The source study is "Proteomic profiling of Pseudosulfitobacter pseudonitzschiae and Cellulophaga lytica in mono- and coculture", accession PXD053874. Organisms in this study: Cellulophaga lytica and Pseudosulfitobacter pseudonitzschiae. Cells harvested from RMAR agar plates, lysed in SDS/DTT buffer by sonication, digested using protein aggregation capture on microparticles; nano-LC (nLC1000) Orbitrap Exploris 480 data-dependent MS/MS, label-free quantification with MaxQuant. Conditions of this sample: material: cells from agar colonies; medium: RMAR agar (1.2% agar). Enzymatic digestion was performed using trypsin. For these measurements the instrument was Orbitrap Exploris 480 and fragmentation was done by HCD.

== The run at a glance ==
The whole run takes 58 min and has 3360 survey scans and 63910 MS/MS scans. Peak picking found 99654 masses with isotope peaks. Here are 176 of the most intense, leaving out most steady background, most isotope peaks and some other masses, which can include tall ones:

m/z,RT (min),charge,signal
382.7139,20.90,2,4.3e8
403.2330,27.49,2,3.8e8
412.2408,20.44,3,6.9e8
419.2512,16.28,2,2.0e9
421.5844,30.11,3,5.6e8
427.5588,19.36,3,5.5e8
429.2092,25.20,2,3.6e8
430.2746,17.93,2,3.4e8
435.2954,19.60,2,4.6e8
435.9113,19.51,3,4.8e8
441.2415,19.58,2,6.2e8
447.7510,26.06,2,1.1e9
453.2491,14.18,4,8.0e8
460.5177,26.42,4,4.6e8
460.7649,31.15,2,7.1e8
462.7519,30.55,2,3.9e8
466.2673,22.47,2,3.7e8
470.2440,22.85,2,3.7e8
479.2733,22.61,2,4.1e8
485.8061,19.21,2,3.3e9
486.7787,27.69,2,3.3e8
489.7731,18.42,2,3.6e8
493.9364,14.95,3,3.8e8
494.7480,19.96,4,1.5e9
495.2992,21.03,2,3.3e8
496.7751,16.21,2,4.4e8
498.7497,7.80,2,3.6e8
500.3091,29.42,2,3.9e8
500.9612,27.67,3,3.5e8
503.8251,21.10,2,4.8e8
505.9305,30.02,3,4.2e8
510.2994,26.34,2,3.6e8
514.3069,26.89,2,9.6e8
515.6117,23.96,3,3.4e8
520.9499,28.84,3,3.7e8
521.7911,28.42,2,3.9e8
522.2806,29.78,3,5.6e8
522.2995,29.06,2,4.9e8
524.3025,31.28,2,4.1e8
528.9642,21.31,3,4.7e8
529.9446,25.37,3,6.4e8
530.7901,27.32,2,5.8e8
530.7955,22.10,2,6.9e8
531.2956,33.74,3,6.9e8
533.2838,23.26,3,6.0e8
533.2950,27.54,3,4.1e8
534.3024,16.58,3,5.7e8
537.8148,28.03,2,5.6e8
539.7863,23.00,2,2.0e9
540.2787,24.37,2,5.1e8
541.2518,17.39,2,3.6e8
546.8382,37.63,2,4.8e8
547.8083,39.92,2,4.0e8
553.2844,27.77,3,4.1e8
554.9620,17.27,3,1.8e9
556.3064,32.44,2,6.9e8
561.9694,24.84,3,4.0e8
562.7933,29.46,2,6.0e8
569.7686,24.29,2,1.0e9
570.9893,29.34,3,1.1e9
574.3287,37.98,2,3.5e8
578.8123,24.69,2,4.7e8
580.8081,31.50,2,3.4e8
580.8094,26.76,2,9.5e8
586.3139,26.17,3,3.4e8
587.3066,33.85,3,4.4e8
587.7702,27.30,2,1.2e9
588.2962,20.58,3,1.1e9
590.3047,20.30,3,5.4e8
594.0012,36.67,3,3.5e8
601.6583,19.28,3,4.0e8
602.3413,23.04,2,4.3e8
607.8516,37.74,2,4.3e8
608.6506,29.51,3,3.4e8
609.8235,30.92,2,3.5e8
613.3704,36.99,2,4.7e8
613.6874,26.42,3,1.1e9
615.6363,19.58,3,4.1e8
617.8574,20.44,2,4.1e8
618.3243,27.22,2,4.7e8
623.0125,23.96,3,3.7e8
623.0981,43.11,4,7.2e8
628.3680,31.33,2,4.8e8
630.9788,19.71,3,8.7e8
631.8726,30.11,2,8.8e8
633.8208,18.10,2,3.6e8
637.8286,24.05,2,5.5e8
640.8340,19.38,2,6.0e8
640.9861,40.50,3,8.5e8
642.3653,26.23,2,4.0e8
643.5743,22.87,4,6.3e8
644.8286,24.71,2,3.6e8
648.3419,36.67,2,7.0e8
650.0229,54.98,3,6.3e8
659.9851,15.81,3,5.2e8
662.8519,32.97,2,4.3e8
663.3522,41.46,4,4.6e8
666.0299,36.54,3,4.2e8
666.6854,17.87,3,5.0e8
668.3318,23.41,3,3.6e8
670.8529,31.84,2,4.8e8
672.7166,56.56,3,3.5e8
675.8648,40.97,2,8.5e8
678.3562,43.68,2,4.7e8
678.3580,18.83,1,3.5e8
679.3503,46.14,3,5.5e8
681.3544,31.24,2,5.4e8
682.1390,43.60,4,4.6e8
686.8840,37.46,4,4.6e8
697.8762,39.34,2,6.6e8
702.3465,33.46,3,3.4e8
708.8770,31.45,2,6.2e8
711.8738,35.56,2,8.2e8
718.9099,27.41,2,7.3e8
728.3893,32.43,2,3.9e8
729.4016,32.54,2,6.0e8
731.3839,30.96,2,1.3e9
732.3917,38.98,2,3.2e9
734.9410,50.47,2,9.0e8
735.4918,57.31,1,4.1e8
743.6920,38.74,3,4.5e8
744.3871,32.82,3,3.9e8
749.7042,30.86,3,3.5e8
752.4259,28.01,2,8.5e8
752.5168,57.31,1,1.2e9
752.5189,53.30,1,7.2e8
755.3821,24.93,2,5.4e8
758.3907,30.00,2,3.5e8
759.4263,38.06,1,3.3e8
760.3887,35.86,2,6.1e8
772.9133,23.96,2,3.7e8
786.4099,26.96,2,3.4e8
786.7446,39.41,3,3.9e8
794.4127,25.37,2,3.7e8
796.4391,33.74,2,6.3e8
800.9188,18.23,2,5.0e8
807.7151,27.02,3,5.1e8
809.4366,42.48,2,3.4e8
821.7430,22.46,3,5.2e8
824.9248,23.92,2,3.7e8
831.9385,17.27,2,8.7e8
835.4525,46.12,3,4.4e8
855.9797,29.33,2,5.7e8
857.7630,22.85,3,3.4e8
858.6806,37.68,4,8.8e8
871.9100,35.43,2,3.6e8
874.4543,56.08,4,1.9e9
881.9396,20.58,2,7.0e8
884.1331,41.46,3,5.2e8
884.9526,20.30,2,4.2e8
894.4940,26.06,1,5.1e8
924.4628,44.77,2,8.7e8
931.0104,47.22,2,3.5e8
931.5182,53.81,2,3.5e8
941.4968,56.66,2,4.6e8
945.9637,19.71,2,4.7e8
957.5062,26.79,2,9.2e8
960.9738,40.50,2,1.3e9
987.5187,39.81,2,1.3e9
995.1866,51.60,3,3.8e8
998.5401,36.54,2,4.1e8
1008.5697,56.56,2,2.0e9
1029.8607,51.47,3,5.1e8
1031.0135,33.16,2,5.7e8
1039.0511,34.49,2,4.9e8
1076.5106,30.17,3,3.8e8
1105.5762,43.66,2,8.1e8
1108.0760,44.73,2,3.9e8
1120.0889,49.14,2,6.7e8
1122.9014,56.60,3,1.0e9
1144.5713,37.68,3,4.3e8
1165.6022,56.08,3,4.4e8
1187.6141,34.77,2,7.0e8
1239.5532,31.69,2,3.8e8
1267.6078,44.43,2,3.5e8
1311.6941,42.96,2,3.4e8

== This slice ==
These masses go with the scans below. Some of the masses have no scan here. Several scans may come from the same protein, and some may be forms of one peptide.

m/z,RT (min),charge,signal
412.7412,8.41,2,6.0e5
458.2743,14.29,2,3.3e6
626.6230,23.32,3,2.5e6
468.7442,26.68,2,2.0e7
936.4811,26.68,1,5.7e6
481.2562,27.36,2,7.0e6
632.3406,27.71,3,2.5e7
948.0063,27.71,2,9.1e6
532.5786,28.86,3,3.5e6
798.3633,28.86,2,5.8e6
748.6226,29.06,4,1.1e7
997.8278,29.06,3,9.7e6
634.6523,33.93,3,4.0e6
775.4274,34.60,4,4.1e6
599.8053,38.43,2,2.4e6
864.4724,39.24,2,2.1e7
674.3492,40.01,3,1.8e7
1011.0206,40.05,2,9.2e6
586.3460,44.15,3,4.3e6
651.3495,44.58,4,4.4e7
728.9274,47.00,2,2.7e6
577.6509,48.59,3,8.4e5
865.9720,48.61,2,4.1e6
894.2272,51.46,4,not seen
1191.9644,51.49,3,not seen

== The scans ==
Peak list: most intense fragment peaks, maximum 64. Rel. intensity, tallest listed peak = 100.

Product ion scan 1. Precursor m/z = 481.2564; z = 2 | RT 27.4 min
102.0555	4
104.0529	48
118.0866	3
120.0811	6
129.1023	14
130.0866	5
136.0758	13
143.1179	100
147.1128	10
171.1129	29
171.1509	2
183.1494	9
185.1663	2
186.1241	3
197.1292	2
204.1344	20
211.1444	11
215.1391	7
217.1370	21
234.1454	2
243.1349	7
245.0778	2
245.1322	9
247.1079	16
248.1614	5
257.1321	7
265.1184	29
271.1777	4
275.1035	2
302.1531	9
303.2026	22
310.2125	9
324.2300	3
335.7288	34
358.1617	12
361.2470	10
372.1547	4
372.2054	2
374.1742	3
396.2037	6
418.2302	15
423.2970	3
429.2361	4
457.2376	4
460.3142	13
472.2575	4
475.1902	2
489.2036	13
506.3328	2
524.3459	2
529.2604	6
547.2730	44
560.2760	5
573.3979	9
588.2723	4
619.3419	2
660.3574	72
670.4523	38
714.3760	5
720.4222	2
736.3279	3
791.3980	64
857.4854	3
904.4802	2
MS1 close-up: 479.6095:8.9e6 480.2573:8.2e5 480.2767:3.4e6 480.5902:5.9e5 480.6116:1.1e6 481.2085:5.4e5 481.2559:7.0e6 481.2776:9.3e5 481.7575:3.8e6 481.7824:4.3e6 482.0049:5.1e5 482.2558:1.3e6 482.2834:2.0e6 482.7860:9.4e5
Putative peptide: GLMLEDVGK
How sure: very strong, 99%
Protein: Signal transduction histidine kinase, LytS (Celly_2118, F0REG4)
Ions assigned: 143.1179 [a(2)]; 660.3574 [y(6)]; 791.3980 [y(7)]; 104.0529 [imm(M)]; 547.2730 [y(5)]; 171.1129 [b(2)]; 303.2026 [y(3)]; 217.1370 [internal LM-CO]; 204.1344 [y(2)]; 418.2302 [y(4)]; 129.1023 [y(1)-H2O]; 489.2036 [internal MLED]; 358.1617 [internal LED]; 147.1128 [y(1)]; 302.1531 [b(3)]; 245.1322 [internal LM]; 215.1391 [internal LE-CO]; 243.1349 [internal LE]; 529.2604 [y(5)-H2O]; 396.2037 [y(7) 2+]; 130.0866 [y(1)-NH3]; 102.0555 [imm(E)]; 186.1241 [y(2)-H2O]; 374.1742 [internal MLE]; 245.0778 [internal ED]; 904.4802 [y(8)]

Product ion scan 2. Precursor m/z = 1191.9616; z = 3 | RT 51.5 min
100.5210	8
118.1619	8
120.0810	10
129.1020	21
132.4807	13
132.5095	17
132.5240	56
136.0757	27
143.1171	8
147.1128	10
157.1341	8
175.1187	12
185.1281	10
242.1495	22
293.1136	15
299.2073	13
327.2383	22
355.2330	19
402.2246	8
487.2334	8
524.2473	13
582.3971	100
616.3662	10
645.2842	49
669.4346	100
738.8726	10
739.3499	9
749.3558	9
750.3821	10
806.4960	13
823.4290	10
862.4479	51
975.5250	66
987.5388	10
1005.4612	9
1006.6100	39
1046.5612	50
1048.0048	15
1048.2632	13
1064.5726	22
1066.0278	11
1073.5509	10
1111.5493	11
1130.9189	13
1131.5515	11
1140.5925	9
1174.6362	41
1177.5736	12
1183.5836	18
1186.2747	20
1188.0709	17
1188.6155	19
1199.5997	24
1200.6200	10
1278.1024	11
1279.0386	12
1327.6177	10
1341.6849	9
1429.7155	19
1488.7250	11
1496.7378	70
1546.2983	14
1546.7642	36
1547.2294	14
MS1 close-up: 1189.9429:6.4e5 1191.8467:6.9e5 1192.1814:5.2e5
Putative peptide: AIGLKVPELVFANLDDSFSKTEPDEEIQDLLK
How sure: strong, 90%
Protein: HipA-like kinase domain-containing protein (Celly_1109, F0RFJ0)
Ions assigned: 582.3971 [b(6)]; 1496.7378 [y(26) 2+]; 1199.5997 [y(10)]; 327.2383 [a(4)]; 1064.5726 [b(20)-NH3 2+]; 242.1495 [b(3)]; 129.1020 [y(1)-H2O]; 1186.2747 [p-NH3 3+]; 1429.7155 [y(12)]; 355.2330 [b(4)]; 299.2073 [internal GLK]; 1111.5493 [y(19) 2+]; 616.3662 [y(5)]; 120.0810 [imm(F)]; 185.1281 [b(2)]; 987.5388 [y(8)]; 147.1128 [y(1)]; 157.1341 [a(2)]

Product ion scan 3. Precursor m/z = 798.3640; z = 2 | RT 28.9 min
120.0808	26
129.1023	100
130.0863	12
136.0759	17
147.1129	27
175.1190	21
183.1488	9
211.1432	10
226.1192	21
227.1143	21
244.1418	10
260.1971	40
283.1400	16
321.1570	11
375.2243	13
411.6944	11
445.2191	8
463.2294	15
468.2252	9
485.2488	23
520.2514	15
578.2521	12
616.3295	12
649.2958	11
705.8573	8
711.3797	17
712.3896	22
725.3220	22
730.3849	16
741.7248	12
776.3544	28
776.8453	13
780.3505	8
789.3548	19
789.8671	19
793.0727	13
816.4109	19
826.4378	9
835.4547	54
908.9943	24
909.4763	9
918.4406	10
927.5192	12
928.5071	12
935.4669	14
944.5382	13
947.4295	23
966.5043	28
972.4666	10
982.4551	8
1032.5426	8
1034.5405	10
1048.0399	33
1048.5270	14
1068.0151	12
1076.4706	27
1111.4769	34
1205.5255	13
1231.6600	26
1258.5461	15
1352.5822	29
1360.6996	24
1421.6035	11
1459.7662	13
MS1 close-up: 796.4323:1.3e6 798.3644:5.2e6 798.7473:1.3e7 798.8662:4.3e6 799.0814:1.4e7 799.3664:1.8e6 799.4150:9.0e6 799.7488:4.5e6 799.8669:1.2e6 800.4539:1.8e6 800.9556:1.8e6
Putative peptide: SRFEEMTTEFYR
How sure: very strong, 99%
Protein: 3-oxoacyl-(Acyl-carrier-protein) reductase (Celly_0302, F0RHM8)
Ions assigned: 1111.4769 [b(9)]; 1352.5822 [y(10)]; 1076.4706 [y(8)]; 120.0808 [imm(F)]; 485.2488 [y(3)]; 947.4295 [y(7)]; 227.1143 [b(2)-NH3]; 175.1190 [y(1)]; 789.3548 [p-H2O 2+]; 136.0759 [imm(Y)]; 1258.5461 [b(10)]; 520.2514 [b(4)]; 1205.5255 [y(9)]; 1421.6035 [b(11)]; 321.1570 [y(2)-NH3]; 649.2958 [b(5)]; 244.1418 [b(2)]; 468.2252 [y(3)-NH3]
Likely also present: GNKYDFPIVEGTEKEQAIDIK [z=3] - 147.1129 [y(1)]; 260.1971 [y(2)]; 375.2243 [y(3)]; 463.2294 [b(4)]; 725.3220 [b(6)]; 935.4669 [b(8)]; 944.5382 [y(8)]; 1231.6600 [y(11)]; 1360.6996 [y(12)]; 1459.7662 [y(13)]

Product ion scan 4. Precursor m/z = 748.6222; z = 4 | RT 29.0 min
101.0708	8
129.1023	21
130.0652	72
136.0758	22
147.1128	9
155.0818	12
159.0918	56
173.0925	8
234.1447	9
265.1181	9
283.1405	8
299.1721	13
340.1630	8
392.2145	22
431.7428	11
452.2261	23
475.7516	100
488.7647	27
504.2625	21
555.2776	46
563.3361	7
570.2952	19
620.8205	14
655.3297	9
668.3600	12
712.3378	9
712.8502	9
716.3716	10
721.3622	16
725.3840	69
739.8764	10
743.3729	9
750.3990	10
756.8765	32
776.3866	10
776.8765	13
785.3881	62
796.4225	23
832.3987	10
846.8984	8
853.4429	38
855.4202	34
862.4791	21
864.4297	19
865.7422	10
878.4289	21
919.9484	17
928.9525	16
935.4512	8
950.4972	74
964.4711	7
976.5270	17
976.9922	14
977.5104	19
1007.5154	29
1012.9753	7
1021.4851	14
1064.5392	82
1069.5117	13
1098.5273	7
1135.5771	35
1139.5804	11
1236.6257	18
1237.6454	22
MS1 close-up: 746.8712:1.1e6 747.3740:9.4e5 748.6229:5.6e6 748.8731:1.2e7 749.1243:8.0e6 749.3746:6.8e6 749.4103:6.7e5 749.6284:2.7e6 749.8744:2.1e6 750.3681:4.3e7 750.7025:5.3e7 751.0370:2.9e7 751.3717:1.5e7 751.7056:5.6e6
Putative peptide: KGEHPSIINYTSNAGWTAGGPGAGIYGTSK
How sure: very strong, 99%
Protein: 3-oxoacyl-(Acyl-carrier-protein) reductase (Celly_0302, F0RHM8)
Ions assigned: 475.7516 [y(10) 2+]; 1064.5392 [y(12)]; 950.4972 [y(10)]; 725.3840 [y(7)]; 785.3881 [b(15) 2+]; 555.2776 [y(5)]; 853.4429 [y(9)]; 1135.5771 [y(13)]; 756.8765 [b(14) 2+]; 1007.5154 [y(11)]; 488.7647 [b(9) 2+]; 796.4225 [y(8)]; 452.2261 [b(4)]; 136.0758 [imm(Y)]; 392.2145 [y(4)]; 129.1023 [y(1)-H2O]; 504.2625 [y(11) 2+]; 878.4289 [b(16) 2+]; 862.4791 [b(8)]; 570.2952 [b(10) 2+]; 1236.6257 [y(14)]; 919.9484 [b(17)-H2O 2+]; 976.5270 [b(9)]; 721.3622 [b(13) 2+]; 928.9525 [b(17) 2+]; 1021.4851 [b(20) 2+]; 620.8205 [b(11) 2+]; 776.8765 [b(15)-NH3 2+]; 299.1721 [internal GAGI]; 155.0818 [internal GP]; 668.3600 [y(6)]; 431.7428 [b(8) 2+]; 1139.5804 [b(10)]; 776.3866 [b(15)-H2O 2+]; 265.1181 [internal YT]; 147.1128 [y(1)]; 712.8502 [b(13)-NH3 2+]; 234.1447 [y(2)]; 655.3297 [b(12)-H2O 2+]; 173.0925 [internal TA]; 283.1405 [internal AGGP]; 964.4711 [b(18) 2+]; 1098.5273 [b(22) 2+]; 1012.9753 [b(20)-NH3 2+]

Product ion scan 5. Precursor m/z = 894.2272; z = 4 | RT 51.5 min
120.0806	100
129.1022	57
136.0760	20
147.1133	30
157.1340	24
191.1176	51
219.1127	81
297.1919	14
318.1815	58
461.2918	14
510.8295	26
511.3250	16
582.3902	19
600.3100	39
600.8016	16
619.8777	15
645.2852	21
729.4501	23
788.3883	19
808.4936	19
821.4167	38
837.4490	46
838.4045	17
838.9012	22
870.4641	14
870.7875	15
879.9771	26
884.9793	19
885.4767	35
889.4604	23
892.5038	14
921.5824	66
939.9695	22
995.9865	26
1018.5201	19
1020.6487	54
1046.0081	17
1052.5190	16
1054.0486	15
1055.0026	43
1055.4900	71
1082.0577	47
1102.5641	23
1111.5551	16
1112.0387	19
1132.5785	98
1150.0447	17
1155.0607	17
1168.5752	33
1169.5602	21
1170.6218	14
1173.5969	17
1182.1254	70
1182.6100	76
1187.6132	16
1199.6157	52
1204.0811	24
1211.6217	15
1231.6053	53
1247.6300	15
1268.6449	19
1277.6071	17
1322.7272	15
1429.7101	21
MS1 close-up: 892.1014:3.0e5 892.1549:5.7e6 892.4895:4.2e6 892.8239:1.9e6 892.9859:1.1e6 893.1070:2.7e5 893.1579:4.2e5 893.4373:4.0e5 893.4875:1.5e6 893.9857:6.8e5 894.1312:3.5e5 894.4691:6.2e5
The same neutral mass as scan 2, at another charge and at about the same time. Recurring here: that scan's b(6), y(1), y(10), y(12) and y(19) 2+.
Putative peptide: AIGLKVPELVFANLDDSFSKTEPDEEIQDLLK
How sure: strong, 90%
Protein: HipA-like kinase domain-containing protein (Celly_1109, F0RFJ0)
Ions assigned: 120.0806 [imm(F)]; 921.5824 [b(9)]; 318.1815 [internal VFA]; 129.1022 [y(1)-H2O]; 1020.6487 [b(10)]; 1199.6157 [y(10)]; 1055.0026 [y(18) 2+]; 600.3100 [y(10) 2+]; 1168.5752 [y(20) 2+]; 147.1133 [y(1)]; 510.8295 [b(10) 2+]; 157.1340 [a(2)]; 1204.0811 [y(21) 2+]; 729.4501 [y(6)]; 1102.5641 [y(9)]; 939.9695 [y(16) 2+]; 1429.7101 [y(12)]; 582.3902 [b(6)]; 808.4936 [b(8)]; 1277.6071 [y(22) 2+]; 1046.0081 [y(18)-H2O 2+]; 1111.5551 [y(19) 2+]; 619.8777 [b(12) 2+]; 461.2918 [b(9) 2+]

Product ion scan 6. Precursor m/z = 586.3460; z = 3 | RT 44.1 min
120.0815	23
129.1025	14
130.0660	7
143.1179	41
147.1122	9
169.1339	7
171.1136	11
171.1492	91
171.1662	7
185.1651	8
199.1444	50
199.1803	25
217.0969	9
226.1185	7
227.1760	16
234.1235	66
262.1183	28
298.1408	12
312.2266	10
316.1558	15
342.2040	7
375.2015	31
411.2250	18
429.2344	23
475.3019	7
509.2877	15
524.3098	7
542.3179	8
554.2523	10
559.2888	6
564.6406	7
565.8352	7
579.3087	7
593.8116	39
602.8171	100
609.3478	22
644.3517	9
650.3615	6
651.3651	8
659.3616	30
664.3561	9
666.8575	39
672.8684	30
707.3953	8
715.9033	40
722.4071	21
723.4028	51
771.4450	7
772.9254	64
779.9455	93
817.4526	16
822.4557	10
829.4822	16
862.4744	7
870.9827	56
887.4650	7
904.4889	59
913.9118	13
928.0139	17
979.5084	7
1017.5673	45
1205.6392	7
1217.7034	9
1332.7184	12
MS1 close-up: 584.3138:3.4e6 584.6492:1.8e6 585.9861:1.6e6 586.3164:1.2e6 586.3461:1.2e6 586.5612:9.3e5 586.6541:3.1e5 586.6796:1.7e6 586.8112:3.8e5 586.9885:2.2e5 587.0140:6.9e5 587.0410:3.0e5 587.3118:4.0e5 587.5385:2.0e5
Putative peptide: VVLLDSIISNIDRTAK
How sure: very strong, 99%
Protein: HipA-like kinase domain-containing protein (Celly_1109, F0RFJ0)
Ions assigned: 779.9455 [y(14) 2+]; 171.1492 [a(2)]; 904.4889 [y(8)]; 723.4028 [y(13) 2+]; 199.1444 [b(2)]; 1017.5673 [y(9)]; 666.8575 [y(12) 2+]; 429.2344 [internal LLDS]; 609.3478 [y(11) 2+]; 829.4822 [y(15) 2+]; 817.4526 [y(7)]; 509.2877 [y(9) 2+]; 129.1025 [y(1)-H2O]; 1332.7184 [y(12)]; 312.2266 [b(3)]; 147.1122 [y(1)]; 1217.7034 [y(11)]; 342.2040 [internal LLD]; 565.8352 [y(10) 2+]; 771.4450 [y(14)-NH3 2+]; 887.4650 [y(8)-NH3]; 475.3019 [y(4)]

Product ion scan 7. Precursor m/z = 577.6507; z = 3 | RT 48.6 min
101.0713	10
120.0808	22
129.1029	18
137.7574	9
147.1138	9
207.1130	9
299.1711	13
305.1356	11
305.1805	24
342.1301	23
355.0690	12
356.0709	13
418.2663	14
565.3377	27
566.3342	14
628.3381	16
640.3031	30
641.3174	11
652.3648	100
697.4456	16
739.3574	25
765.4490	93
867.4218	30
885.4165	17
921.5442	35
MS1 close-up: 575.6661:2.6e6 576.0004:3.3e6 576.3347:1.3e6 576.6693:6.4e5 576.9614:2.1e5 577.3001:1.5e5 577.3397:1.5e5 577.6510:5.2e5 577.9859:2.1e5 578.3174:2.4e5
Putative peptide: LGQPEDVAGVISFLASK
How sure: very strong, 99%
Protein: 3-oxoacyl-(Acyl-carrier-protein) reductase (Celly_0302, F0RHM8)
Ions assigned: 652.3648 [y(6)]; 765.4490 [y(7)]; 921.5442 [y(9)]; 867.4218 [b(9)]; 640.3031 [b(6)]; 565.3377 [y(5)]; 739.3574 [b(7)]; 305.1805 [y(3)]; 342.1301 [internal PED]; 120.0808 [imm(F)]; 129.1029 [y(1)-H2O]; 418.2663 [y(4)]; 299.1711 [b(3)]; 101.0713 [imm(Q)]; 147.1138 [y(1)]

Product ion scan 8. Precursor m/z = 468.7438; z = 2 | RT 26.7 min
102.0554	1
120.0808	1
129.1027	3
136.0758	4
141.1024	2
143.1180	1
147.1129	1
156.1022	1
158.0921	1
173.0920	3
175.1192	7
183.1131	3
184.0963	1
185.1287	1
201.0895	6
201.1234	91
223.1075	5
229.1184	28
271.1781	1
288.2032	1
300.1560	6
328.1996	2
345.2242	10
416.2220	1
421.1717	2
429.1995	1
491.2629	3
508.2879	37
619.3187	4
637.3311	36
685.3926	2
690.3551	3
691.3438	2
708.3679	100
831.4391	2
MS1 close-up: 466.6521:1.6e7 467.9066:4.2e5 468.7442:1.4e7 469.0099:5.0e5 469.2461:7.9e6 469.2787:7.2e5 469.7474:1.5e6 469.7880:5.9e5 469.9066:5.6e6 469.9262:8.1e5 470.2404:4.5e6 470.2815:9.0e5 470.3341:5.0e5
Putative peptide: DLAEYGIR
How sure: very strong, 99%
Protein: 3-oxoacyl-(Acyl-carrier-protein) reductase (Celly_0302, F0RHM8)
Ions assigned: 708.3679 [y(6)]; 201.1234 [a(2)]; 508.2879 [y(4)]; 637.3311 [y(5)]; 229.1184 [b(2)]; 345.2242 [y(3)]; 175.1192 [y(1)]; 300.1560 [b(3)]; 136.0758 [imm(Y)]; 619.3187 [y(5)-H2O]; 690.3551 [y(6)-H2O]; 491.2629 [y(4)-NH3]; 328.1996 [y(3)-NH3]; 691.3438 [y(6)-NH3]; 421.1717 [internal AEYG]; 429.1995 [b(4)]; 288.2032 [y(2)]; 158.0921 [y(1)-NH3]; 185.1287 [internal LA]; 271.1781 [y(2)-NH3]; 102.0554 [imm(E)]

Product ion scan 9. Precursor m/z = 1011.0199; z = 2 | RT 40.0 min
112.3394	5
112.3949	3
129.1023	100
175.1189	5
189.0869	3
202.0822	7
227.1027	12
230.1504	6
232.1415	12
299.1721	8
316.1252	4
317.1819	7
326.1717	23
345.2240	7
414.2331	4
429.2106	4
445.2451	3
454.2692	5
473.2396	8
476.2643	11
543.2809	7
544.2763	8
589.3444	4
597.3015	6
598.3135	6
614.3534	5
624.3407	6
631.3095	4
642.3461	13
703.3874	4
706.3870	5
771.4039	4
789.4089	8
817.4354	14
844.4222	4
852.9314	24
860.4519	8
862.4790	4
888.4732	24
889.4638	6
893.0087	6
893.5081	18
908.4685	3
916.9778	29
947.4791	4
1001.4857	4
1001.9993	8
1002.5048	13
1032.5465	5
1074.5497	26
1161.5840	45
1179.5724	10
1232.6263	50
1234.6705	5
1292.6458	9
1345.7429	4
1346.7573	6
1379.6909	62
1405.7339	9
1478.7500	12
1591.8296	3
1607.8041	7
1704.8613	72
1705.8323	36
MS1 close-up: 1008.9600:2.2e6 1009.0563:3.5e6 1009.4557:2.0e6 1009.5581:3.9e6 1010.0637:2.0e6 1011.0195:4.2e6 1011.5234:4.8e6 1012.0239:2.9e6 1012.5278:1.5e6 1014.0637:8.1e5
Putative peptide: STKPEVFASWANNIMLGR
How sure: very strong, 99%
Protein: 3-oxoacyl-(Acyl-carrier-protein) reductase (Celly_0302, F0RHM8)
Ions assigned: 1704.8613 [y(15)]; 1379.6909 [y(12)]; 1232.6263 [y(11)]; 1161.5840 [y(10)]; 916.9778 [y(16) 2+]; 1074.5497 [y(9)]; 852.9314 [y(15) 2+]; 888.4732 [y(8)]; 326.1717 [internal PEV]; 817.4354 [y(7)]; 642.3461 [b(6)]; 1002.5048 [p-NH3 2+]; 1478.7500 [y(13)]; 227.1027 [internal PE]; 232.1415 [y(2)]; 476.2643 [y(4)]; 789.4089 [b(7)]; 860.4519 [b(8)]; 544.2763 [internal PEVFA]; 473.2396 [internal PEVF]; 299.1721 [b(3)-H2O]; 543.2809 [b(5)]; 317.1819 [b(3)]; 1607.8041 [y(14)]; 345.2240 [y(3)]; 230.1504 [internal TK]; 624.3407 [b(6)-H2O]; 454.2692 [internal KPEV]; 614.3534 [a(6)]; 175.1189 [y(1)]; 631.3095 [internal PEVFAS]; 947.4791 [b(9)]; 589.3444 [y(5)]; 771.4039 [b(7)-H2O]; 414.2331 [b(4)]; 703.3874 [y(6)]; 844.4222 [y(15)-NH3 2+]; 908.4685 [y(16)-NH3 2+]; 189.0869 [b(2)]

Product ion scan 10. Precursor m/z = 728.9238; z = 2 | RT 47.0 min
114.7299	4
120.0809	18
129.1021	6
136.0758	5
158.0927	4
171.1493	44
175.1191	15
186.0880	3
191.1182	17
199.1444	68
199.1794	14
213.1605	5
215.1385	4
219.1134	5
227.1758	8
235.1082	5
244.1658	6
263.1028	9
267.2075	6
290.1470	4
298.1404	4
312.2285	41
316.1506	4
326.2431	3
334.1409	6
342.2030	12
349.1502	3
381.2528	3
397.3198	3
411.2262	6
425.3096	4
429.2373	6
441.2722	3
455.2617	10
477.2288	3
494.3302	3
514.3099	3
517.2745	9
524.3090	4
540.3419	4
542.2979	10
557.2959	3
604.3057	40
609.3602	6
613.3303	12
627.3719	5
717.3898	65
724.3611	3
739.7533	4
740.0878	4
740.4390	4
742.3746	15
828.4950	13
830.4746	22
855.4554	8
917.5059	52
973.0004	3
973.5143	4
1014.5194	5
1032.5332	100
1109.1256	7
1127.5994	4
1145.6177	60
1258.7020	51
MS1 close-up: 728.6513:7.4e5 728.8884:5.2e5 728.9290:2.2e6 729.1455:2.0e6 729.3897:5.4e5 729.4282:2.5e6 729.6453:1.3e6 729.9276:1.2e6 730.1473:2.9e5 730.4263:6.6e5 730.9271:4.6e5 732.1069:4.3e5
Against scan 6, this peptide measures about 300.18 Da lighter. The peaks in common include scan 6's b(2) and b(3). Shifted by that mass: scan 6's y(4) to 175.1191 (y(1) here), y(7) to 517.2745 (y(4) here), y(8) to 604.3057 (y(5) here), y(9) to 717.3898 (y(6) here), y(11) to 917.5059 (y(8) here).
Putative peptide: VVLLDSIISNIDR
How sure: very strong, 99%
Protein: HipA-like kinase domain-containing protein (Celly_1109, F0RFJ0)
Ions assigned: 1032.5332 [y(9)]; 199.1444 [b(2)]; 717.3898 [y(6)]; 1145.6177 [y(10)]; 917.5059 [y(8)]; 1258.7020 [y(11)]; 171.1493 [a(2)]; 312.2285 [b(3)]; 604.3057 [y(5)]; 830.4746 [y(7)]; 175.1191 [y(1)]; 199.1794 [internal LL-CO]; 342.2030 [internal LLD]; 517.2745 [y(4)]; 227.1758 [internal LL]; 429.2373 [internal LLDS]; 609.3602 [b(6)-H2O]; 627.3719 [b(6)]; 1014.5194 [y(9)-H2O]; 213.1605 [internal VL]; 290.1470 [y(2)]; 158.0927 [y(1)-NH3]; 425.3096 [b(4)]; 316.1506 [internal LDS]; 540.3419 [b(5)]; 298.1404 [internal LDS-H2O]; 1127.5994 [y(10)-H2O]; 326.2431 [internal VLL]; 397.3198 [a(4)]; 441.2722 [internal VLLD]

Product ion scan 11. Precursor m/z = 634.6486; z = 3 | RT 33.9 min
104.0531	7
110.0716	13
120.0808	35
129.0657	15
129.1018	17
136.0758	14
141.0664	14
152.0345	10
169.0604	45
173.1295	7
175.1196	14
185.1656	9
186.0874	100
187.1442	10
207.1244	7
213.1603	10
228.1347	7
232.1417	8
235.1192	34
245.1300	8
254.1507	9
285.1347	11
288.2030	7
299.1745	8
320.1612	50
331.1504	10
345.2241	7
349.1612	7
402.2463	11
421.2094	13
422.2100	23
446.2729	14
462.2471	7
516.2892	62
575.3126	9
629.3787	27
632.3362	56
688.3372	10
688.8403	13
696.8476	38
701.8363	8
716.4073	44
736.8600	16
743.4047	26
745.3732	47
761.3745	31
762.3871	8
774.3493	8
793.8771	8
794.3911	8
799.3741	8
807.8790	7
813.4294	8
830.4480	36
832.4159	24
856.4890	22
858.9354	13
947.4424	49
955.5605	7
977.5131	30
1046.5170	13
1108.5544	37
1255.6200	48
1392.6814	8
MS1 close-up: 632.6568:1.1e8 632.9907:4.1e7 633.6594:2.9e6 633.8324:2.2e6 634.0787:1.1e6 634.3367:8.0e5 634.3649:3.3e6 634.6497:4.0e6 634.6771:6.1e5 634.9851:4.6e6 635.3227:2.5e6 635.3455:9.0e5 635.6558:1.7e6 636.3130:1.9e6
Putative peptide: GQINPHFMFNSLNNIR
How sure: strong, 90%
Protein: Signal transduction histidine kinase, LytS (Celly_2118, F0REG4)
Ions assigned: 186.0874 [b(2)]; 516.2892 [y(4)]; 1255.6200 [y(10)]; 745.3732 [y(12) 2+]; 169.0604 [b(2)-NH3]; 716.4073 [y(6)]; 696.8476 [y(11) 2+]; 1108.5544 [y(9)]; 830.4480 [y(7)]; 120.0808 [imm(F)]; 235.1192 [internal PH]; 977.5131 [y(8)]; 629.3787 [y(5)]; 736.8600 [y(12)-NH3 2+]; 175.1196 [y(1)]; 858.9354 [y(14) 2+]; 110.0716 [imm(H)]; 688.8403 [y(11)-NH3 2+ isotope]; 285.1347 [internal HF]; 402.2463 [y(3)]; 688.3372 [y(11)-NH3 2+]; 794.3911 [b(7)]; 813.4294 [y(7)-NH3]; 299.1745 [b(3)]; 1392.6814 [y(11)]; 793.8771 [y(13)-NH3 2+]; 799.3741 [b(14)-NH3 2+]; 807.8790 [b(14) 2+]; 288.2030 [y(2)]; 207.1244 [internal PH-CO]; 228.1347 [internal IN]; 462.2471 [internal INPH]; 104.0531 [imm(M)]; 349.1612 [internal NPH]

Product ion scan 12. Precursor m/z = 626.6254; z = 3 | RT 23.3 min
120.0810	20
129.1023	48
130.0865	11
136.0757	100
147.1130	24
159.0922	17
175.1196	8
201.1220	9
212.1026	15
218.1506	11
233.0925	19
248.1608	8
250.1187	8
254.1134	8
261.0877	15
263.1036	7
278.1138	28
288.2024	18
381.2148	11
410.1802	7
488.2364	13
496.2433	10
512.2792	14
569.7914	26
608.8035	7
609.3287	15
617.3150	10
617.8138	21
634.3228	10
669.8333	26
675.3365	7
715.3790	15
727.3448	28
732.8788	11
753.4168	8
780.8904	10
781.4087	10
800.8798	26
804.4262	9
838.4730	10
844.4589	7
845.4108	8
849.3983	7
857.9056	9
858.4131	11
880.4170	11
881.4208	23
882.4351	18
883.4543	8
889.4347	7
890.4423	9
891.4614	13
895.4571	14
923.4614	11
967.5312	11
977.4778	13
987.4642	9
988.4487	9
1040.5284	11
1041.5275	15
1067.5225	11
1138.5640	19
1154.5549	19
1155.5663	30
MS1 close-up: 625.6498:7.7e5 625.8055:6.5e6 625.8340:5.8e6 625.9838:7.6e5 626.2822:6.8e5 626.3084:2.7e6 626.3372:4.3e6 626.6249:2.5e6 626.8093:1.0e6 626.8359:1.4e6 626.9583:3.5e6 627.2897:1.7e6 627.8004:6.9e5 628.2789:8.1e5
Putative peptide: not identified

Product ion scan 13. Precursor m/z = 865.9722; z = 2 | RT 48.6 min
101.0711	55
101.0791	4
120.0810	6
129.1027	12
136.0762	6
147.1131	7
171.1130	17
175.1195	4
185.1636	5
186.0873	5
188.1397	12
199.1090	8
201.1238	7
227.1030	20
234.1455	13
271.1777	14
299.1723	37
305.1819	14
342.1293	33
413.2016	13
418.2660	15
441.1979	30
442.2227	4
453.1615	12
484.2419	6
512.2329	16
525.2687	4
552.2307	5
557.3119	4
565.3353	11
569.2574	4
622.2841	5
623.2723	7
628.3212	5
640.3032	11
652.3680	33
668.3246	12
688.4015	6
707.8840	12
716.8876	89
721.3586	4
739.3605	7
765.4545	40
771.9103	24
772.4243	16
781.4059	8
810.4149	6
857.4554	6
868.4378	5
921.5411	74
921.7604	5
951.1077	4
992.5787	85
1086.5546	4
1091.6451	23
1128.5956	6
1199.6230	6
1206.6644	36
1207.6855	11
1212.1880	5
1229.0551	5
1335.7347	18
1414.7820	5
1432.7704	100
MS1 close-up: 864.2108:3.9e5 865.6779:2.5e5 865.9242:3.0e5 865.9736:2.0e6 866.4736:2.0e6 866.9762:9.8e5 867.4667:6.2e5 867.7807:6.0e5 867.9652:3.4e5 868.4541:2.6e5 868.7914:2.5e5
Same neutral mass as scan 7, in a different charge state and at about the same time. The peaks in common include that scan's b(7), y(1), y(3), y(4), y(5), y(6), y(7) and y(9).
Putative peptide: LGQPEDVAGVISFLASK
How sure: very strong, 99%
Protein: 3-oxoacyl-(Acyl-carrier-protein) reductase (Celly_0302, F0RHM8)
Ions assigned: 1432.7704 [y(14)]; 716.8876 [y(14) 2+]; 992.5787 [y(10)]; 921.5411 [y(9)]; 101.0711 [imm(Q)]; 765.4545 [y(7)]; 299.1723 [b(3)]; 1206.6644 [y(12)]; 342.1293 [internal PED]; 652.3680 [y(6)]; 441.1979 [internal PEDV]; 771.9103 [y(15)-H2O 2+]; 1091.6451 [y(11)]; 227.1030 [internal PE]; 171.1130 [b(2)]; 512.2329 [internal PEDVA]; 418.2660 [y(4)]; 271.1777 [a(3)]; 305.1819 [y(3)]; 234.1455 [y(2)]; 129.1027 [y(1)-H2O]; 707.8840 [y(14)-H2O 2+]; 565.3353 [y(5)]; 199.1090 [internal PE-CO]; 739.3605 [b(7)]; 147.1131 [y(1)]; 201.1238 [internal IS]; 623.2723 [b(6)-NH3]; 857.4554 [p-NH3 2+]; 120.0810 [imm(F)]; 622.2841 [b(6)-H2O]; 186.0873 [internal GQ]; 569.2574 [internal PEDVAG]; 525.2687 [b(5)]; 721.3586 [b(7)-H2O]

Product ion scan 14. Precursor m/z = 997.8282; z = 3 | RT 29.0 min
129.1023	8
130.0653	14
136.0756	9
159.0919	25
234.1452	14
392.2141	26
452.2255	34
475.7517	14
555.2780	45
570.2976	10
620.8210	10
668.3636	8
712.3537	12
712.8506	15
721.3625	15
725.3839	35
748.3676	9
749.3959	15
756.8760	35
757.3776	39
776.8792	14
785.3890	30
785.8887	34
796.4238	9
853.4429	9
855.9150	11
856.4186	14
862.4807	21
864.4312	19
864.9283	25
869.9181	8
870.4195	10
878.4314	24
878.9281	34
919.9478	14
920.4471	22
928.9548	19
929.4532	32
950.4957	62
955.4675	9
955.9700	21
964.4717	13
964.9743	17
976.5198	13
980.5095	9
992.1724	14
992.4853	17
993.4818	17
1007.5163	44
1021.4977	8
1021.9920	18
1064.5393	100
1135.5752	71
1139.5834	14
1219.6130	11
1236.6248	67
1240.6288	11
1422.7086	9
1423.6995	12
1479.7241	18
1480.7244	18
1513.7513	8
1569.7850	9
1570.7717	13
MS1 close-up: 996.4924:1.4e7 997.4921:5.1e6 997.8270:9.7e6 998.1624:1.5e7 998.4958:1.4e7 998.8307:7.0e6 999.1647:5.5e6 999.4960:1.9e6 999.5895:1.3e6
Same neutral mass as scan 4, at another charge and at about the same time. Shared peaks include scan 4's y(8), y(9), y(10), y(10) 2+, y(11), y(12), y(13) and y(14).
Putative peptide: KGEHPSIINYTSNAGWTAGGPGAGIYGTSK
How sure: very strong, 99%
Protein: 3-oxoacyl-(Acyl-carrier-protein) reductase (Celly_0302, F0RHM8)
Ions assigned: 1064.5393 [y(12)]; 1135.5752 [y(13)]; 1236.6248 [y(14)]; 950.4957 [y(10)]; 555.2780 [y(5)]; 1007.5163 [y(11)]; 757.3776 [b(14) 2+ isotope]; 756.8760 [b(14) 2+]; 725.3839 [y(7)]; 878.9281 [b(16) 2+ isotope]; 452.2255 [b(4)]; 785.8887 [b(15) 2+ isotope]; 929.4532 [b(17) 2+ isotope]; 785.3890 [b(15) 2+]; 392.2141 [y(4)]; 878.4314 [b(16) 2+]; 920.4471 [b(17)-NH3 2+]; 955.9700 [b(18)-H2O 2+ isotope]; 862.4807 [b(8)]; 928.9548 [b(17) 2+]; 1480.7244 [y(16) isotope]; 1479.7241 [y(16)]; 1021.9920 [b(20) 2+ isotope]; 964.9743 [b(18) 2+ isotope]; 749.3959 [b(7)]; 721.3625 [b(13) 2+]; 712.8506 [b(13)-NH3 2+]; 919.9478 [b(17)-H2O 2+]; 475.7517 [y(10) 2+]; 234.1452 [y(2)]; 1139.5834 [b(10)]; 776.8792 [b(15)-NH3 2+]; 964.4717 [b(18) 2+]; 976.5198 [b(9)]; 712.3537 [b(13)-H2O 2+]; 1423.6995 [b(13)-H2O]; 1240.6288 [b(11)]; 870.4195 [b(16)-NH3 2+ isotope]; 570.2976 [b(10) 2+]; 620.8210 [b(11) 2+]; 796.4238 [y(8)]; 748.3676 [b(14)-NH3 2+]; 955.4675 [b(18)-H2O 2+]; 1422.7086 [y(15)]; 136.0756 [imm(Y)]; 853.4429 [y(9)]; 129.1023 [y(1)-H2O]; 1021.4977 [b(20) 2+]; 668.3636 [y(6)]; 869.9181 [b(16)-NH3 2+]

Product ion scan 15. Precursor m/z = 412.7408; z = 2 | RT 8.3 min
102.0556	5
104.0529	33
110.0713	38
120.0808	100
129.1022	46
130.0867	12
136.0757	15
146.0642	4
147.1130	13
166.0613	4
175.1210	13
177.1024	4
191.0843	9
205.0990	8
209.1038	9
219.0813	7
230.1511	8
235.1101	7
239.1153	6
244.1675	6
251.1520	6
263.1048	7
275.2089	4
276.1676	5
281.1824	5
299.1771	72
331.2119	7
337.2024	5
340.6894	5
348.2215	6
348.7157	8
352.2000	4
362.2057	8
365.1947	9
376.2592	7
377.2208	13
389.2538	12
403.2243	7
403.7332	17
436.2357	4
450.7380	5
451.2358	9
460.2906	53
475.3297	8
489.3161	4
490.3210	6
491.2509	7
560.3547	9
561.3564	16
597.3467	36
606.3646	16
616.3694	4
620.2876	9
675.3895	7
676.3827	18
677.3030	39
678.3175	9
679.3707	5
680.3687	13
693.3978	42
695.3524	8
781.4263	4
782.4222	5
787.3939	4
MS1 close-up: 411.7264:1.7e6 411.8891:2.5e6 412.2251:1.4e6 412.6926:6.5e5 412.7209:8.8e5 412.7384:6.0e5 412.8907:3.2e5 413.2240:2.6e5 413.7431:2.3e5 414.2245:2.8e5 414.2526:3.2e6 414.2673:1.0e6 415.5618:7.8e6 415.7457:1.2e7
Putative peptide: AGVHAITR
How sure: very strong, 98%
Protein: 3-oxoacyl-(Acyl-carrier-protein) reductase (Celly_0302, F0RHM8)
Ions assigned: 299.1771 [y(5) 2+]; 460.2906 [y(4)]; 110.0713 [imm(H)]; 597.3467 [y(5)]; 403.7332 [p-H2O 2+]; 175.1210 [y(1)]; 377.2208 [y(7) 2+]; 389.2538 [y(3)]; 365.1947 [b(4)]; 348.7157 [y(6) 2+]; 337.2024 [a(4)]; 276.1676 [y(2)]; 436.2357 [b(5)]

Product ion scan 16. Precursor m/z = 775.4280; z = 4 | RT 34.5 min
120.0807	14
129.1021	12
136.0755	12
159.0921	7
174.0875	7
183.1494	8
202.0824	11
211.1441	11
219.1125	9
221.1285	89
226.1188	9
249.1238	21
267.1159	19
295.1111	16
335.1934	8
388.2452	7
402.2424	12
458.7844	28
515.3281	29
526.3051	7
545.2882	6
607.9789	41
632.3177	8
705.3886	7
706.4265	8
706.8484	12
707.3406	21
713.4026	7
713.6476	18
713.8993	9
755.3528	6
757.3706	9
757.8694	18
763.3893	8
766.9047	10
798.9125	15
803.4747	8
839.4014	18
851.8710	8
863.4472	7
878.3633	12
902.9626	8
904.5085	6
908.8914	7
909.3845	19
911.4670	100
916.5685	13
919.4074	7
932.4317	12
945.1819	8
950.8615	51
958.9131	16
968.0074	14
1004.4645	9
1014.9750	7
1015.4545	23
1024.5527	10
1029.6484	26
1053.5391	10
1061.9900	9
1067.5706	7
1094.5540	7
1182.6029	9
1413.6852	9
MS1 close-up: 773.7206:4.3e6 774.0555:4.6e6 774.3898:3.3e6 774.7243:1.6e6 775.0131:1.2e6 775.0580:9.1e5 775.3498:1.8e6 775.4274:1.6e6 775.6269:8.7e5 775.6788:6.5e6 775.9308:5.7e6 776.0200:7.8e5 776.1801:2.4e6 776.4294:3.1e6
Putative peptide: TFPLIKDHVLLPQATELDYAKQEITSK
How sure: strong, 90%
Protein: HipA-like kinase domain-containing protein (Celly_1109, F0RFJ0)
Ions assigned: 911.4670 [y(16) 2+]; 221.1285 [a(2)]; 950.8615 [y(25) 3+]; 607.9789 [y(16) 3+]; 249.1238 [b(2)]; 798.9125 [y(14) 2+]; 120.0807 [imm(F)]; 968.0074 [y(17) 2+]; 129.1021 [y(1)-H2O]; 136.0755 [imm(Y)]; 211.1441 [internal PL]; 1024.5527 [y(18) 2+]; 1182.6029 [y(10)]; 226.1188 [internal PQ]; 902.9626 [y(16)-NH3 2+]; 183.1494 [internal PL-CO]; 763.3893 [y(13) 2+]; 335.1934 [y(3)]; 1067.5706 [y(9)]; 159.0921 [y(3)-H2O 2+]; 526.3051 [b(9) 2+]; 904.5085 [y(8)]

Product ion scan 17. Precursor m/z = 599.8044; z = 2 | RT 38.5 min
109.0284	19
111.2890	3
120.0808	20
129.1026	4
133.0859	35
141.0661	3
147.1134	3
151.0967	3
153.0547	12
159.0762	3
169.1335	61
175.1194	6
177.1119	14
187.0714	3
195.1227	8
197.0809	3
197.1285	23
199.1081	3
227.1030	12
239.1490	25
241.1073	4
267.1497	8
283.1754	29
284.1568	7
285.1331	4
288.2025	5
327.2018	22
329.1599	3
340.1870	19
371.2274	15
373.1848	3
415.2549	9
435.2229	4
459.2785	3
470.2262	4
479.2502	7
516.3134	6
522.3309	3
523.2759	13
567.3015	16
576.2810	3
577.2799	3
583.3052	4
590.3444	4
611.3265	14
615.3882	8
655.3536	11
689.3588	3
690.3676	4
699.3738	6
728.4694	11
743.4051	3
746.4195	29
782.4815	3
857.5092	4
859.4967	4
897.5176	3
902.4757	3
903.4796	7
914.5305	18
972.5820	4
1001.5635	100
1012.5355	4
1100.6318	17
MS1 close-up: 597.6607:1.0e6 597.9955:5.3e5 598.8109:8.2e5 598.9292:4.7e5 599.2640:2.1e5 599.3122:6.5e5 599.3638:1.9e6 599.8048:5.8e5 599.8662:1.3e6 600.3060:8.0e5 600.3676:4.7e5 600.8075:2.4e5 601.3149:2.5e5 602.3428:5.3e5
Putative peptide: ADDDFLYVLK
How sure: strong, 90%
Protein: HipA-like kinase domain-containing protein (Celly_1109, F0RFJ0)
Ions assigned: 120.0808 [imm(F)]; 1012.5355 [y(8)]; 129.1026 [y(1)-H2O]; 187.0714 [b(2)]; 147.1134 [y(1)]; 522.3309 [y(4)]; 897.5176 [y(7)]; 782.4815 [y(6)]; 159.0762 [a(2)]

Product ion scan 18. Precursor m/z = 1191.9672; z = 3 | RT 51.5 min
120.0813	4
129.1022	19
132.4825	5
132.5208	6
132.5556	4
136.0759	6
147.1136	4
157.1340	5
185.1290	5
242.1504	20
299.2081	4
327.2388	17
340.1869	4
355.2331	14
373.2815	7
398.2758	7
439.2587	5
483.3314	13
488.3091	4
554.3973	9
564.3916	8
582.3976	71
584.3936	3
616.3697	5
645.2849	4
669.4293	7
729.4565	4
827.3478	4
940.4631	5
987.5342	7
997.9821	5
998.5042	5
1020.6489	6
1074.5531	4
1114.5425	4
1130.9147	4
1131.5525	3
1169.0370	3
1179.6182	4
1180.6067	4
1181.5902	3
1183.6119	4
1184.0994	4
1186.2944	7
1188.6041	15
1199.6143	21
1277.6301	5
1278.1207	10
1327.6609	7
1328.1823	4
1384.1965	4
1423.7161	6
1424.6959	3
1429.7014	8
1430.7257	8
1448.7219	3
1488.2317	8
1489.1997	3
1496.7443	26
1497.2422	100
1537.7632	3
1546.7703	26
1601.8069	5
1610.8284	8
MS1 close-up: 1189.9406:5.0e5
The same neutral mass as scan 5, at another charge and at about the same time. Shared peaks include scan 5's b(6), b(10), y(1), y(6), y(10), y(12) and y(22) 2+.
Putative peptide: AIGLKVPELVFANLDDSFSKTEPDEEIQDLLK
How sure: strong, 90%
Protein: HipA-like kinase domain-containing protein (Celly_1109, F0RFJ0)
Ions assigned: 582.3976 [b(6)]; 1496.7443 [y(26) 2+]; 1199.6143 [y(10)]; 242.1504 [b(3)]; 129.1022 [y(1)-H2O]; 327.2388 [a(4)]; 355.2331 [b(4)]; 483.3314 [b(5)]; 1278.1207 [y(22) 2+ isotope]; 1488.2317 [y(26)-NH3 2+]; 564.3916 [b(6)-H2O]; 1429.7014 [y(12)]; 987.5342 [y(8)]; 373.2815 [y(3)]; 1186.2944 [p-NH3 3+]; 398.2758 [internal GLKV]; 1020.6489 [b(10)]; 185.1290 [b(2)]; 157.1340 [a(2)]; 1277.6301 [y(22) 2+]; 439.2587 [internal VPEL]; 1601.8069 [y(28)-NH3 2+]; 616.3697 [y(5)]; 299.2081 [internal GLK]; 340.1869 [internal PEL]; 1179.6182 [b(22)-NH3 2+]; 120.0813 [imm(F)]; 488.3091 [y(4)]; 729.4565 [y(6)]; 147.1136 [y(1)]; 1181.5902 [y(10)-H2O]; 1537.7632 [y(27)-NH3 2+]

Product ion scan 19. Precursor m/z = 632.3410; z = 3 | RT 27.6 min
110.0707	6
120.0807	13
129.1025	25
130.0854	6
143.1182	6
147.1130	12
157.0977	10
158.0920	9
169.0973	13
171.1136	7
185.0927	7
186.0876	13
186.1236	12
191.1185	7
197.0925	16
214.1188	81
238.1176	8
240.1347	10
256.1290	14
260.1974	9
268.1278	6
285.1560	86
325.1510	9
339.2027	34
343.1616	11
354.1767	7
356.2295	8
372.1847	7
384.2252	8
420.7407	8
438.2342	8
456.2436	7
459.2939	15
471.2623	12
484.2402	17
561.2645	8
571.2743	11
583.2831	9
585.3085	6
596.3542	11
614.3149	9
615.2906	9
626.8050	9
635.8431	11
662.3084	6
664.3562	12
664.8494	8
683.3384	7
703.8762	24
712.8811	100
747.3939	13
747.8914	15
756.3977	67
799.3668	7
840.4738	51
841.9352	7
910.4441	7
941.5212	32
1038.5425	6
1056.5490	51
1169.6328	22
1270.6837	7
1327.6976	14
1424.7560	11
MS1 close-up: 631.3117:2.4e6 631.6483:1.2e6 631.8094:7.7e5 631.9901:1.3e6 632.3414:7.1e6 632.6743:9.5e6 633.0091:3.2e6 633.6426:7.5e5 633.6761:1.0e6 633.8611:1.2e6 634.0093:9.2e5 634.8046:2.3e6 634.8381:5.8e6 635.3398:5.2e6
Putative peptide: VNAVSPGTIDTPFHAQIK
How sure: very strong, 99%
Protein: 3-oxoacyl-(Acyl-carrier-protein) reductase (Celly_0302, F0RHM8)
Ions assigned: 712.8811 [y(13) 2+]; 285.1560 [b(3)]; 214.1188 [b(2)]; 756.3977 [y(14) 2+]; 840.4738 [y(7)]; 1056.5490 [y(9)]; 941.5212 [y(8)]; 129.1025 [y(1)-H2O]; 703.8762 [y(13)-H2O 2+]; 1169.6328 [y(10)]; 484.2402 [internal PGTID]; 197.0925 [b(2)-NH3]; 747.8914 [y(14)-NH3 2+]; 459.2939 [y(4)]; 1327.6976 [y(12)]; 256.1290 [internal PGT]; 186.0876 [internal NA]; 120.0807 [imm(F)]; 747.3939 [y(14)-H2O 2+]; 186.1236 [a(2)]; 147.1130 [y(1)]; 664.3562 [y(12) 2+]; 635.8431 [y(11) 2+]; 1424.7560 [y(13)]; 343.1616 [internal SPGT]; 596.3542 [y(5)]; 157.0977 [internal SP-CO]; 158.0920 [internal NA-CO]; 260.1974 [y(2)]; 384.2252 [b(4)]; 420.7407 [y(7) 2+]; 356.2295 [a(4)]; 238.1176 [internal PGT-H2O]; 171.1136 [internal AV]; 185.0927 [internal SP]; 1270.6837 [y(11)]; 268.1278 [b(3)-NH3]; 143.1182 [internal AV-CO]; 1038.5425 [y(9)-H2O]; 110.0707 [imm(H)]; 130.0854 [y(1)-NH3]

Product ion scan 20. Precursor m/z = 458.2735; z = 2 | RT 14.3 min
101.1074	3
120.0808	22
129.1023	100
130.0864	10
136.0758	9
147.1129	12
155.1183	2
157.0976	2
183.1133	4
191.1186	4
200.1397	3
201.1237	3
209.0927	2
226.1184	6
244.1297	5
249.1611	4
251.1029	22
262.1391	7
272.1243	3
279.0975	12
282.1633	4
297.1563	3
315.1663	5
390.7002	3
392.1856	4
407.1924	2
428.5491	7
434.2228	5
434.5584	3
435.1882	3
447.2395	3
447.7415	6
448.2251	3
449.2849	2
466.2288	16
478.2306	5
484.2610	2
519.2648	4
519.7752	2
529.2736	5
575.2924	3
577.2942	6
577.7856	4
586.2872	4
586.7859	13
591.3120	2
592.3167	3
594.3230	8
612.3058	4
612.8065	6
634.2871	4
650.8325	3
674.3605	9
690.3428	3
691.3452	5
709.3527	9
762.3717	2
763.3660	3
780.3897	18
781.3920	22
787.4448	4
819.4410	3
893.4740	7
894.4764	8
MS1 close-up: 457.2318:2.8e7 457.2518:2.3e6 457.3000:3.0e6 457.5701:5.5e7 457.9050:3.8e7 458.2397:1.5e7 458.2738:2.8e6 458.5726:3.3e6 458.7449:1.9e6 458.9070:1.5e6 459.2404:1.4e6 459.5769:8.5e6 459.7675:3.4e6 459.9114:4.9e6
Putative peptide: KLINNWK
How sure: moderate, 65%
Not ruled out: something else - very weak, 35%
Protein: Signal transduction histidine kinase, LytS (Celly_2118, F0REG4), if the peptide is right
Ions assigned: 129.1023 [y(1)-H2O]; 147.1129 [y(1)]; 130.0864 [y(1)-NH3]; 674.3605 [y(5)]; 787.4448 [y(6)]; 447.2395 [y(3)]; 101.1074 [a(1)]
Likely also present: AKDYIADKGFDK [z=3] - 200.1397 [b(2)]; 262.1391 [y(2)]; 315.1663 [b(3)]; 466.2288 [y(4)]; 478.2306 [b(4)]; 591.3120 [b(5)]; 594.3230 [y(5)]; 709.3527 [y(6)]; 780.3897 [y(7)]; 893.4740 [y(8)]

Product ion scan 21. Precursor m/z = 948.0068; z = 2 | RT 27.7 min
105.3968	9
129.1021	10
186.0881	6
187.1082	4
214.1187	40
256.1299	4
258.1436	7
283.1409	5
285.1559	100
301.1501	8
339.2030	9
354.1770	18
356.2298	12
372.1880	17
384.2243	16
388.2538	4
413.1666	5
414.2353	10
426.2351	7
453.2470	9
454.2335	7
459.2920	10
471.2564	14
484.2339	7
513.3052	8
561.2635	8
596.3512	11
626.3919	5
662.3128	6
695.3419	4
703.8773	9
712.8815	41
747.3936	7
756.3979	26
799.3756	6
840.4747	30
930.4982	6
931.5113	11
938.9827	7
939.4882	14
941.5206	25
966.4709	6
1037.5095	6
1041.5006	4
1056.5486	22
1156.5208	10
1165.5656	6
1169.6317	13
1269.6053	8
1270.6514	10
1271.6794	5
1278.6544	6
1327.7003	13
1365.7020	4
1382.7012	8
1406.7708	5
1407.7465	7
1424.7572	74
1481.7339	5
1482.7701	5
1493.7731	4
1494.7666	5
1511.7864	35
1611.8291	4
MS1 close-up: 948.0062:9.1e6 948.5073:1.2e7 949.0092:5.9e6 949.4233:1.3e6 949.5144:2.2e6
The same neutral mass as scan 19, in a different charge state and at about the same time. Recurring here: that scan's y(7), y(8), y(9), y(10), y(12), y(13), y(13) 2+ and y(14) 2+.
Putative peptide: VNAVSPGTIDTPFHAQIK
How sure: very strong, 99%
Protein: 3-oxoacyl-(Acyl-carrier-protein) reductase (Celly_0302, F0RHM8)
Ions assigned: 285.1559 [b(3)]; 1424.7572 [y(13)]; 712.8815 [y(13) 2+]; 214.1187 [b(2)]; 1511.7864 [y(14)]; 840.4747 [y(7)]; 756.3979 [y(14) 2+]; 941.5206 [y(8)]; 1056.5486 [y(9)]; 372.1880 [internal NAVS]; 384.2243 [b(4)]; 939.4882 [p-NH3 2+]; 471.2564 [b(5)]; 1327.7003 [y(12)]; 1169.6317 [y(10)]; 356.2298 [a(4)]; 596.3512 [y(5)]; 459.2920 [y(4)]; 129.1021 [y(1)-H2O]; 453.2470 [b(5)-H2O]; 703.8773 [y(13)-H2O 2+]; 258.1436 [internal AVS]; 747.3936 [y(14)-H2O 2+]; 454.2335 [b(5)-NH3]; 484.2339 [internal FHAQ]; 186.0881 [internal NA]; 1494.7666 [y(14)-NH3]; 256.1299 [internal PGT]; 187.1082 [internal VS]; 1493.7731 [y(14)-H2O]; 388.2538 [y(3)]

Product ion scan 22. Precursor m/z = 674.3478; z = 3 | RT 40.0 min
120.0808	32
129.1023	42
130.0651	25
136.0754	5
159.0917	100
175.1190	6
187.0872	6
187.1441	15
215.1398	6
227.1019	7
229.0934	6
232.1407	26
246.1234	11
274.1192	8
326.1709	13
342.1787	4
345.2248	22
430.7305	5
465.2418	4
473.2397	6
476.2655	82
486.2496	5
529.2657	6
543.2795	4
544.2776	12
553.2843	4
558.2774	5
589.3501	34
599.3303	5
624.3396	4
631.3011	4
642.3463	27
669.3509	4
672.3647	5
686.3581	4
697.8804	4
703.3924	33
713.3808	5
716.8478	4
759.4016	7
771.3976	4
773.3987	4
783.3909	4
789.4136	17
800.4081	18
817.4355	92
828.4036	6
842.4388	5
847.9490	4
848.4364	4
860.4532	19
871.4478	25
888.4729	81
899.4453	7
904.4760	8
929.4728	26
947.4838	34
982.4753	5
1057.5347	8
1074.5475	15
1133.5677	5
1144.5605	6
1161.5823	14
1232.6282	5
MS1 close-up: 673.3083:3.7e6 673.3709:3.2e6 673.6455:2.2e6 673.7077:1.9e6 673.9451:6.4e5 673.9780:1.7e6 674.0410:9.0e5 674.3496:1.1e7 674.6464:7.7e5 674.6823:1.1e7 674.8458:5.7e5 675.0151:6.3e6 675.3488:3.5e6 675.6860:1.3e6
Same neutral mass as scan 9, at another charge and at about the same time. Shared peaks include that scan's y(4), y(5), y(6), y(7), y(8), y(9), y(10) and y(11).
Putative peptide: STKPEVFASWANNIMLGR
How sure: very strong, 99%
Protein: 3-oxoacyl-(Acyl-carrier-protein) reductase (Celly_0302, F0RHM8)
Ions assigned: 817.4355 [y(7)]; 476.2655 [y(4)]; 888.4729 [y(8)]; 589.3501 [y(5)]; 947.4838 [b(9)]; 703.3924 [y(6)]; 120.0808 [imm(F)]; 642.3463 [b(6)]; 929.4728 [b(9)-H2O]; 232.1407 [y(2)]; 871.4478 [y(8)-NH3]; 345.2248 [y(3)]; 860.4532 [b(8)]; 800.4081 [y(7)-NH3]; 789.4136 [b(7)]; 1074.5475 [y(9)]; 1161.5823 [y(10)]; 326.1709 [internal PEV]; 544.2776 [internal PEVFA]; 246.1234 [internal SW-CO]; 1057.5347 [y(9)-NH3]; 274.1192 [internal SW]; 227.1019 [internal PE]; 175.1190 [y(1)]; 473.2397 [internal PEVF]; 529.2657 [y(9)-NH3 2+]; 229.0934 [internal NN]; 1144.5605 [y(10)-NH3]; 558.2774 [b(10)-H2O 2+]; 1232.6282 [y(11)]; 430.7305 [b(8) 2+]; 842.4388 [b(8)-H2O]; 1133.5677 [b(10)]; 624.3396 [b(6)-H2O]; 465.2418 [b(9)-H2O 2+]; 342.1787 [internal NNI]; 771.3976 [b(7)-H2O]; 716.8478 [b(13) 2+]; 543.2795 [b(5)]

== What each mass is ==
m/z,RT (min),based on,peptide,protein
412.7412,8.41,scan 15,AGVHAITR,3-oxoacyl-(Acyl-carrier-protein) reductase (F0RHM8)
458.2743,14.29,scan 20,KLINNWK (uncertain),"Signal transduction histidine kinase, LytS (F0REG4), if the peptide is right"
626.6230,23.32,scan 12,unassigned,-
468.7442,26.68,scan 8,DLAEYGIR,3-oxoacyl-(Acyl-carrier-protein) reductase (F0RHM8)
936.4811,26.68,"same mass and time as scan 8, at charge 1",DLAEYGIR,3-oxoacyl-(Acyl-carrier-protein) reductase (F0RHM8)
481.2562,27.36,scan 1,GLMLEDVGK,"Signal transduction histidine kinase, LytS (F0REG4)"
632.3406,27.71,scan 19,VNAVSPGTIDTPFHAQIK,3-oxoacyl-(Acyl-carrier-protein) reductase (F0RHM8)
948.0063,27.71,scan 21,VNAVSPGTIDTPFHAQIK,3-oxoacyl-(Acyl-carrier-protein) reductase (F0RHM8)
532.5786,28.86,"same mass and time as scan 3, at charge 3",SRFEEMTTEFYR,3-oxoacyl-(Acyl-carrier-protein) reductase (F0RHM8)
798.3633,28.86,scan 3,SRFEEMTTEFYR,3-oxoacyl-(Acyl-carrier-protein) reductase (F0RHM8)
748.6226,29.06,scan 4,KGEHPSIINYTSNAGWTAGGPGAGIYGTSK,3-oxoacyl-(Acyl-carrier-protein) reductase (F0RHM8)
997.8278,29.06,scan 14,KGEHPSIINYTSNAGWTAGGPGAGIYGTSK,3-oxoacyl-(Acyl-carrier-protein) reductase (F0RHM8)
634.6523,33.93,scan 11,GQINPHFMFNSLNNIR,"Signal transduction histidine kinase, LytS (F0REG4)"
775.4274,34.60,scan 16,TFPLIKDHVLLPQATELDYAKQEITSK,HipA-like kinase domain-containing protein (F0RFJ0)
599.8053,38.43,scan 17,ADDDFLYVLK,HipA-like kinase domain-containing protein (F0RFJ0)
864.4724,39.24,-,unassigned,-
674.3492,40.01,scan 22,STKPEVFASWANNIMLGR,3-oxoacyl-(Acyl-carrier-protein) reductase (F0RHM8)
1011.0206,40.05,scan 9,STKPEVFASWANNIMLGR,3-oxoacyl-(Acyl-carrier-protein) reductase (F0RHM8)
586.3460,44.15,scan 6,VVLLDSIISNIDRTAK,HipA-like kinase domain-containing protein (F0RFJ0)
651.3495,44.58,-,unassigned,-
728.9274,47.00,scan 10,VVLLDSIISNIDR,HipA-like kinase domain-containing protein (F0RFJ0)
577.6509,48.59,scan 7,LGQPEDVAGVISFLASK,3-oxoacyl-(Acyl-carrier-protein) reductase (F0RHM8)
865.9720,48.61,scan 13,LGQPEDVAGVISFLASK,3-oxoacyl-(Acyl-carrier-protein) reductase (F0RHM8)
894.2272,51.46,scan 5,AIGLKVPELVFANLDDSFSKTEPDEEIQDLLK,HipA-like kinase domain-containing protein (F0RFJ0)
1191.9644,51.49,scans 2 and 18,AIGLKVPELVFANLDDSFSKTEPDEEIQDLLK,HipA-like kinase domain-containing protein (F0RFJ0)

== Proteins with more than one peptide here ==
- Scans 1 and 11: 2 peptides of Signal transduction histidine kinase, LytS (Celly_2118, F0REG4). These scans cover residues 182-206 of its 362 residues. Scan 20 may belong here too.
- Scans 2, 5, 6, 10, 16, 17 and 18: 5 peptides of HipA-like kinase domain-containing protein (Celly_1109, F0RFJ0). These scans cover residues 30-39, 62-93, 126-141 and 177-203 of its 259 residues.
- Scans 3, 4, 7, 8, 9, 13, 14, 15, 19, 21 and 22: 7 peptides of 3-oxoacyl-(Acyl-carrier-protein) reductase (Celly_0302, F0RHM8). These scans cover residues 98-109, 132-169 and 174-234 of its 254 residues.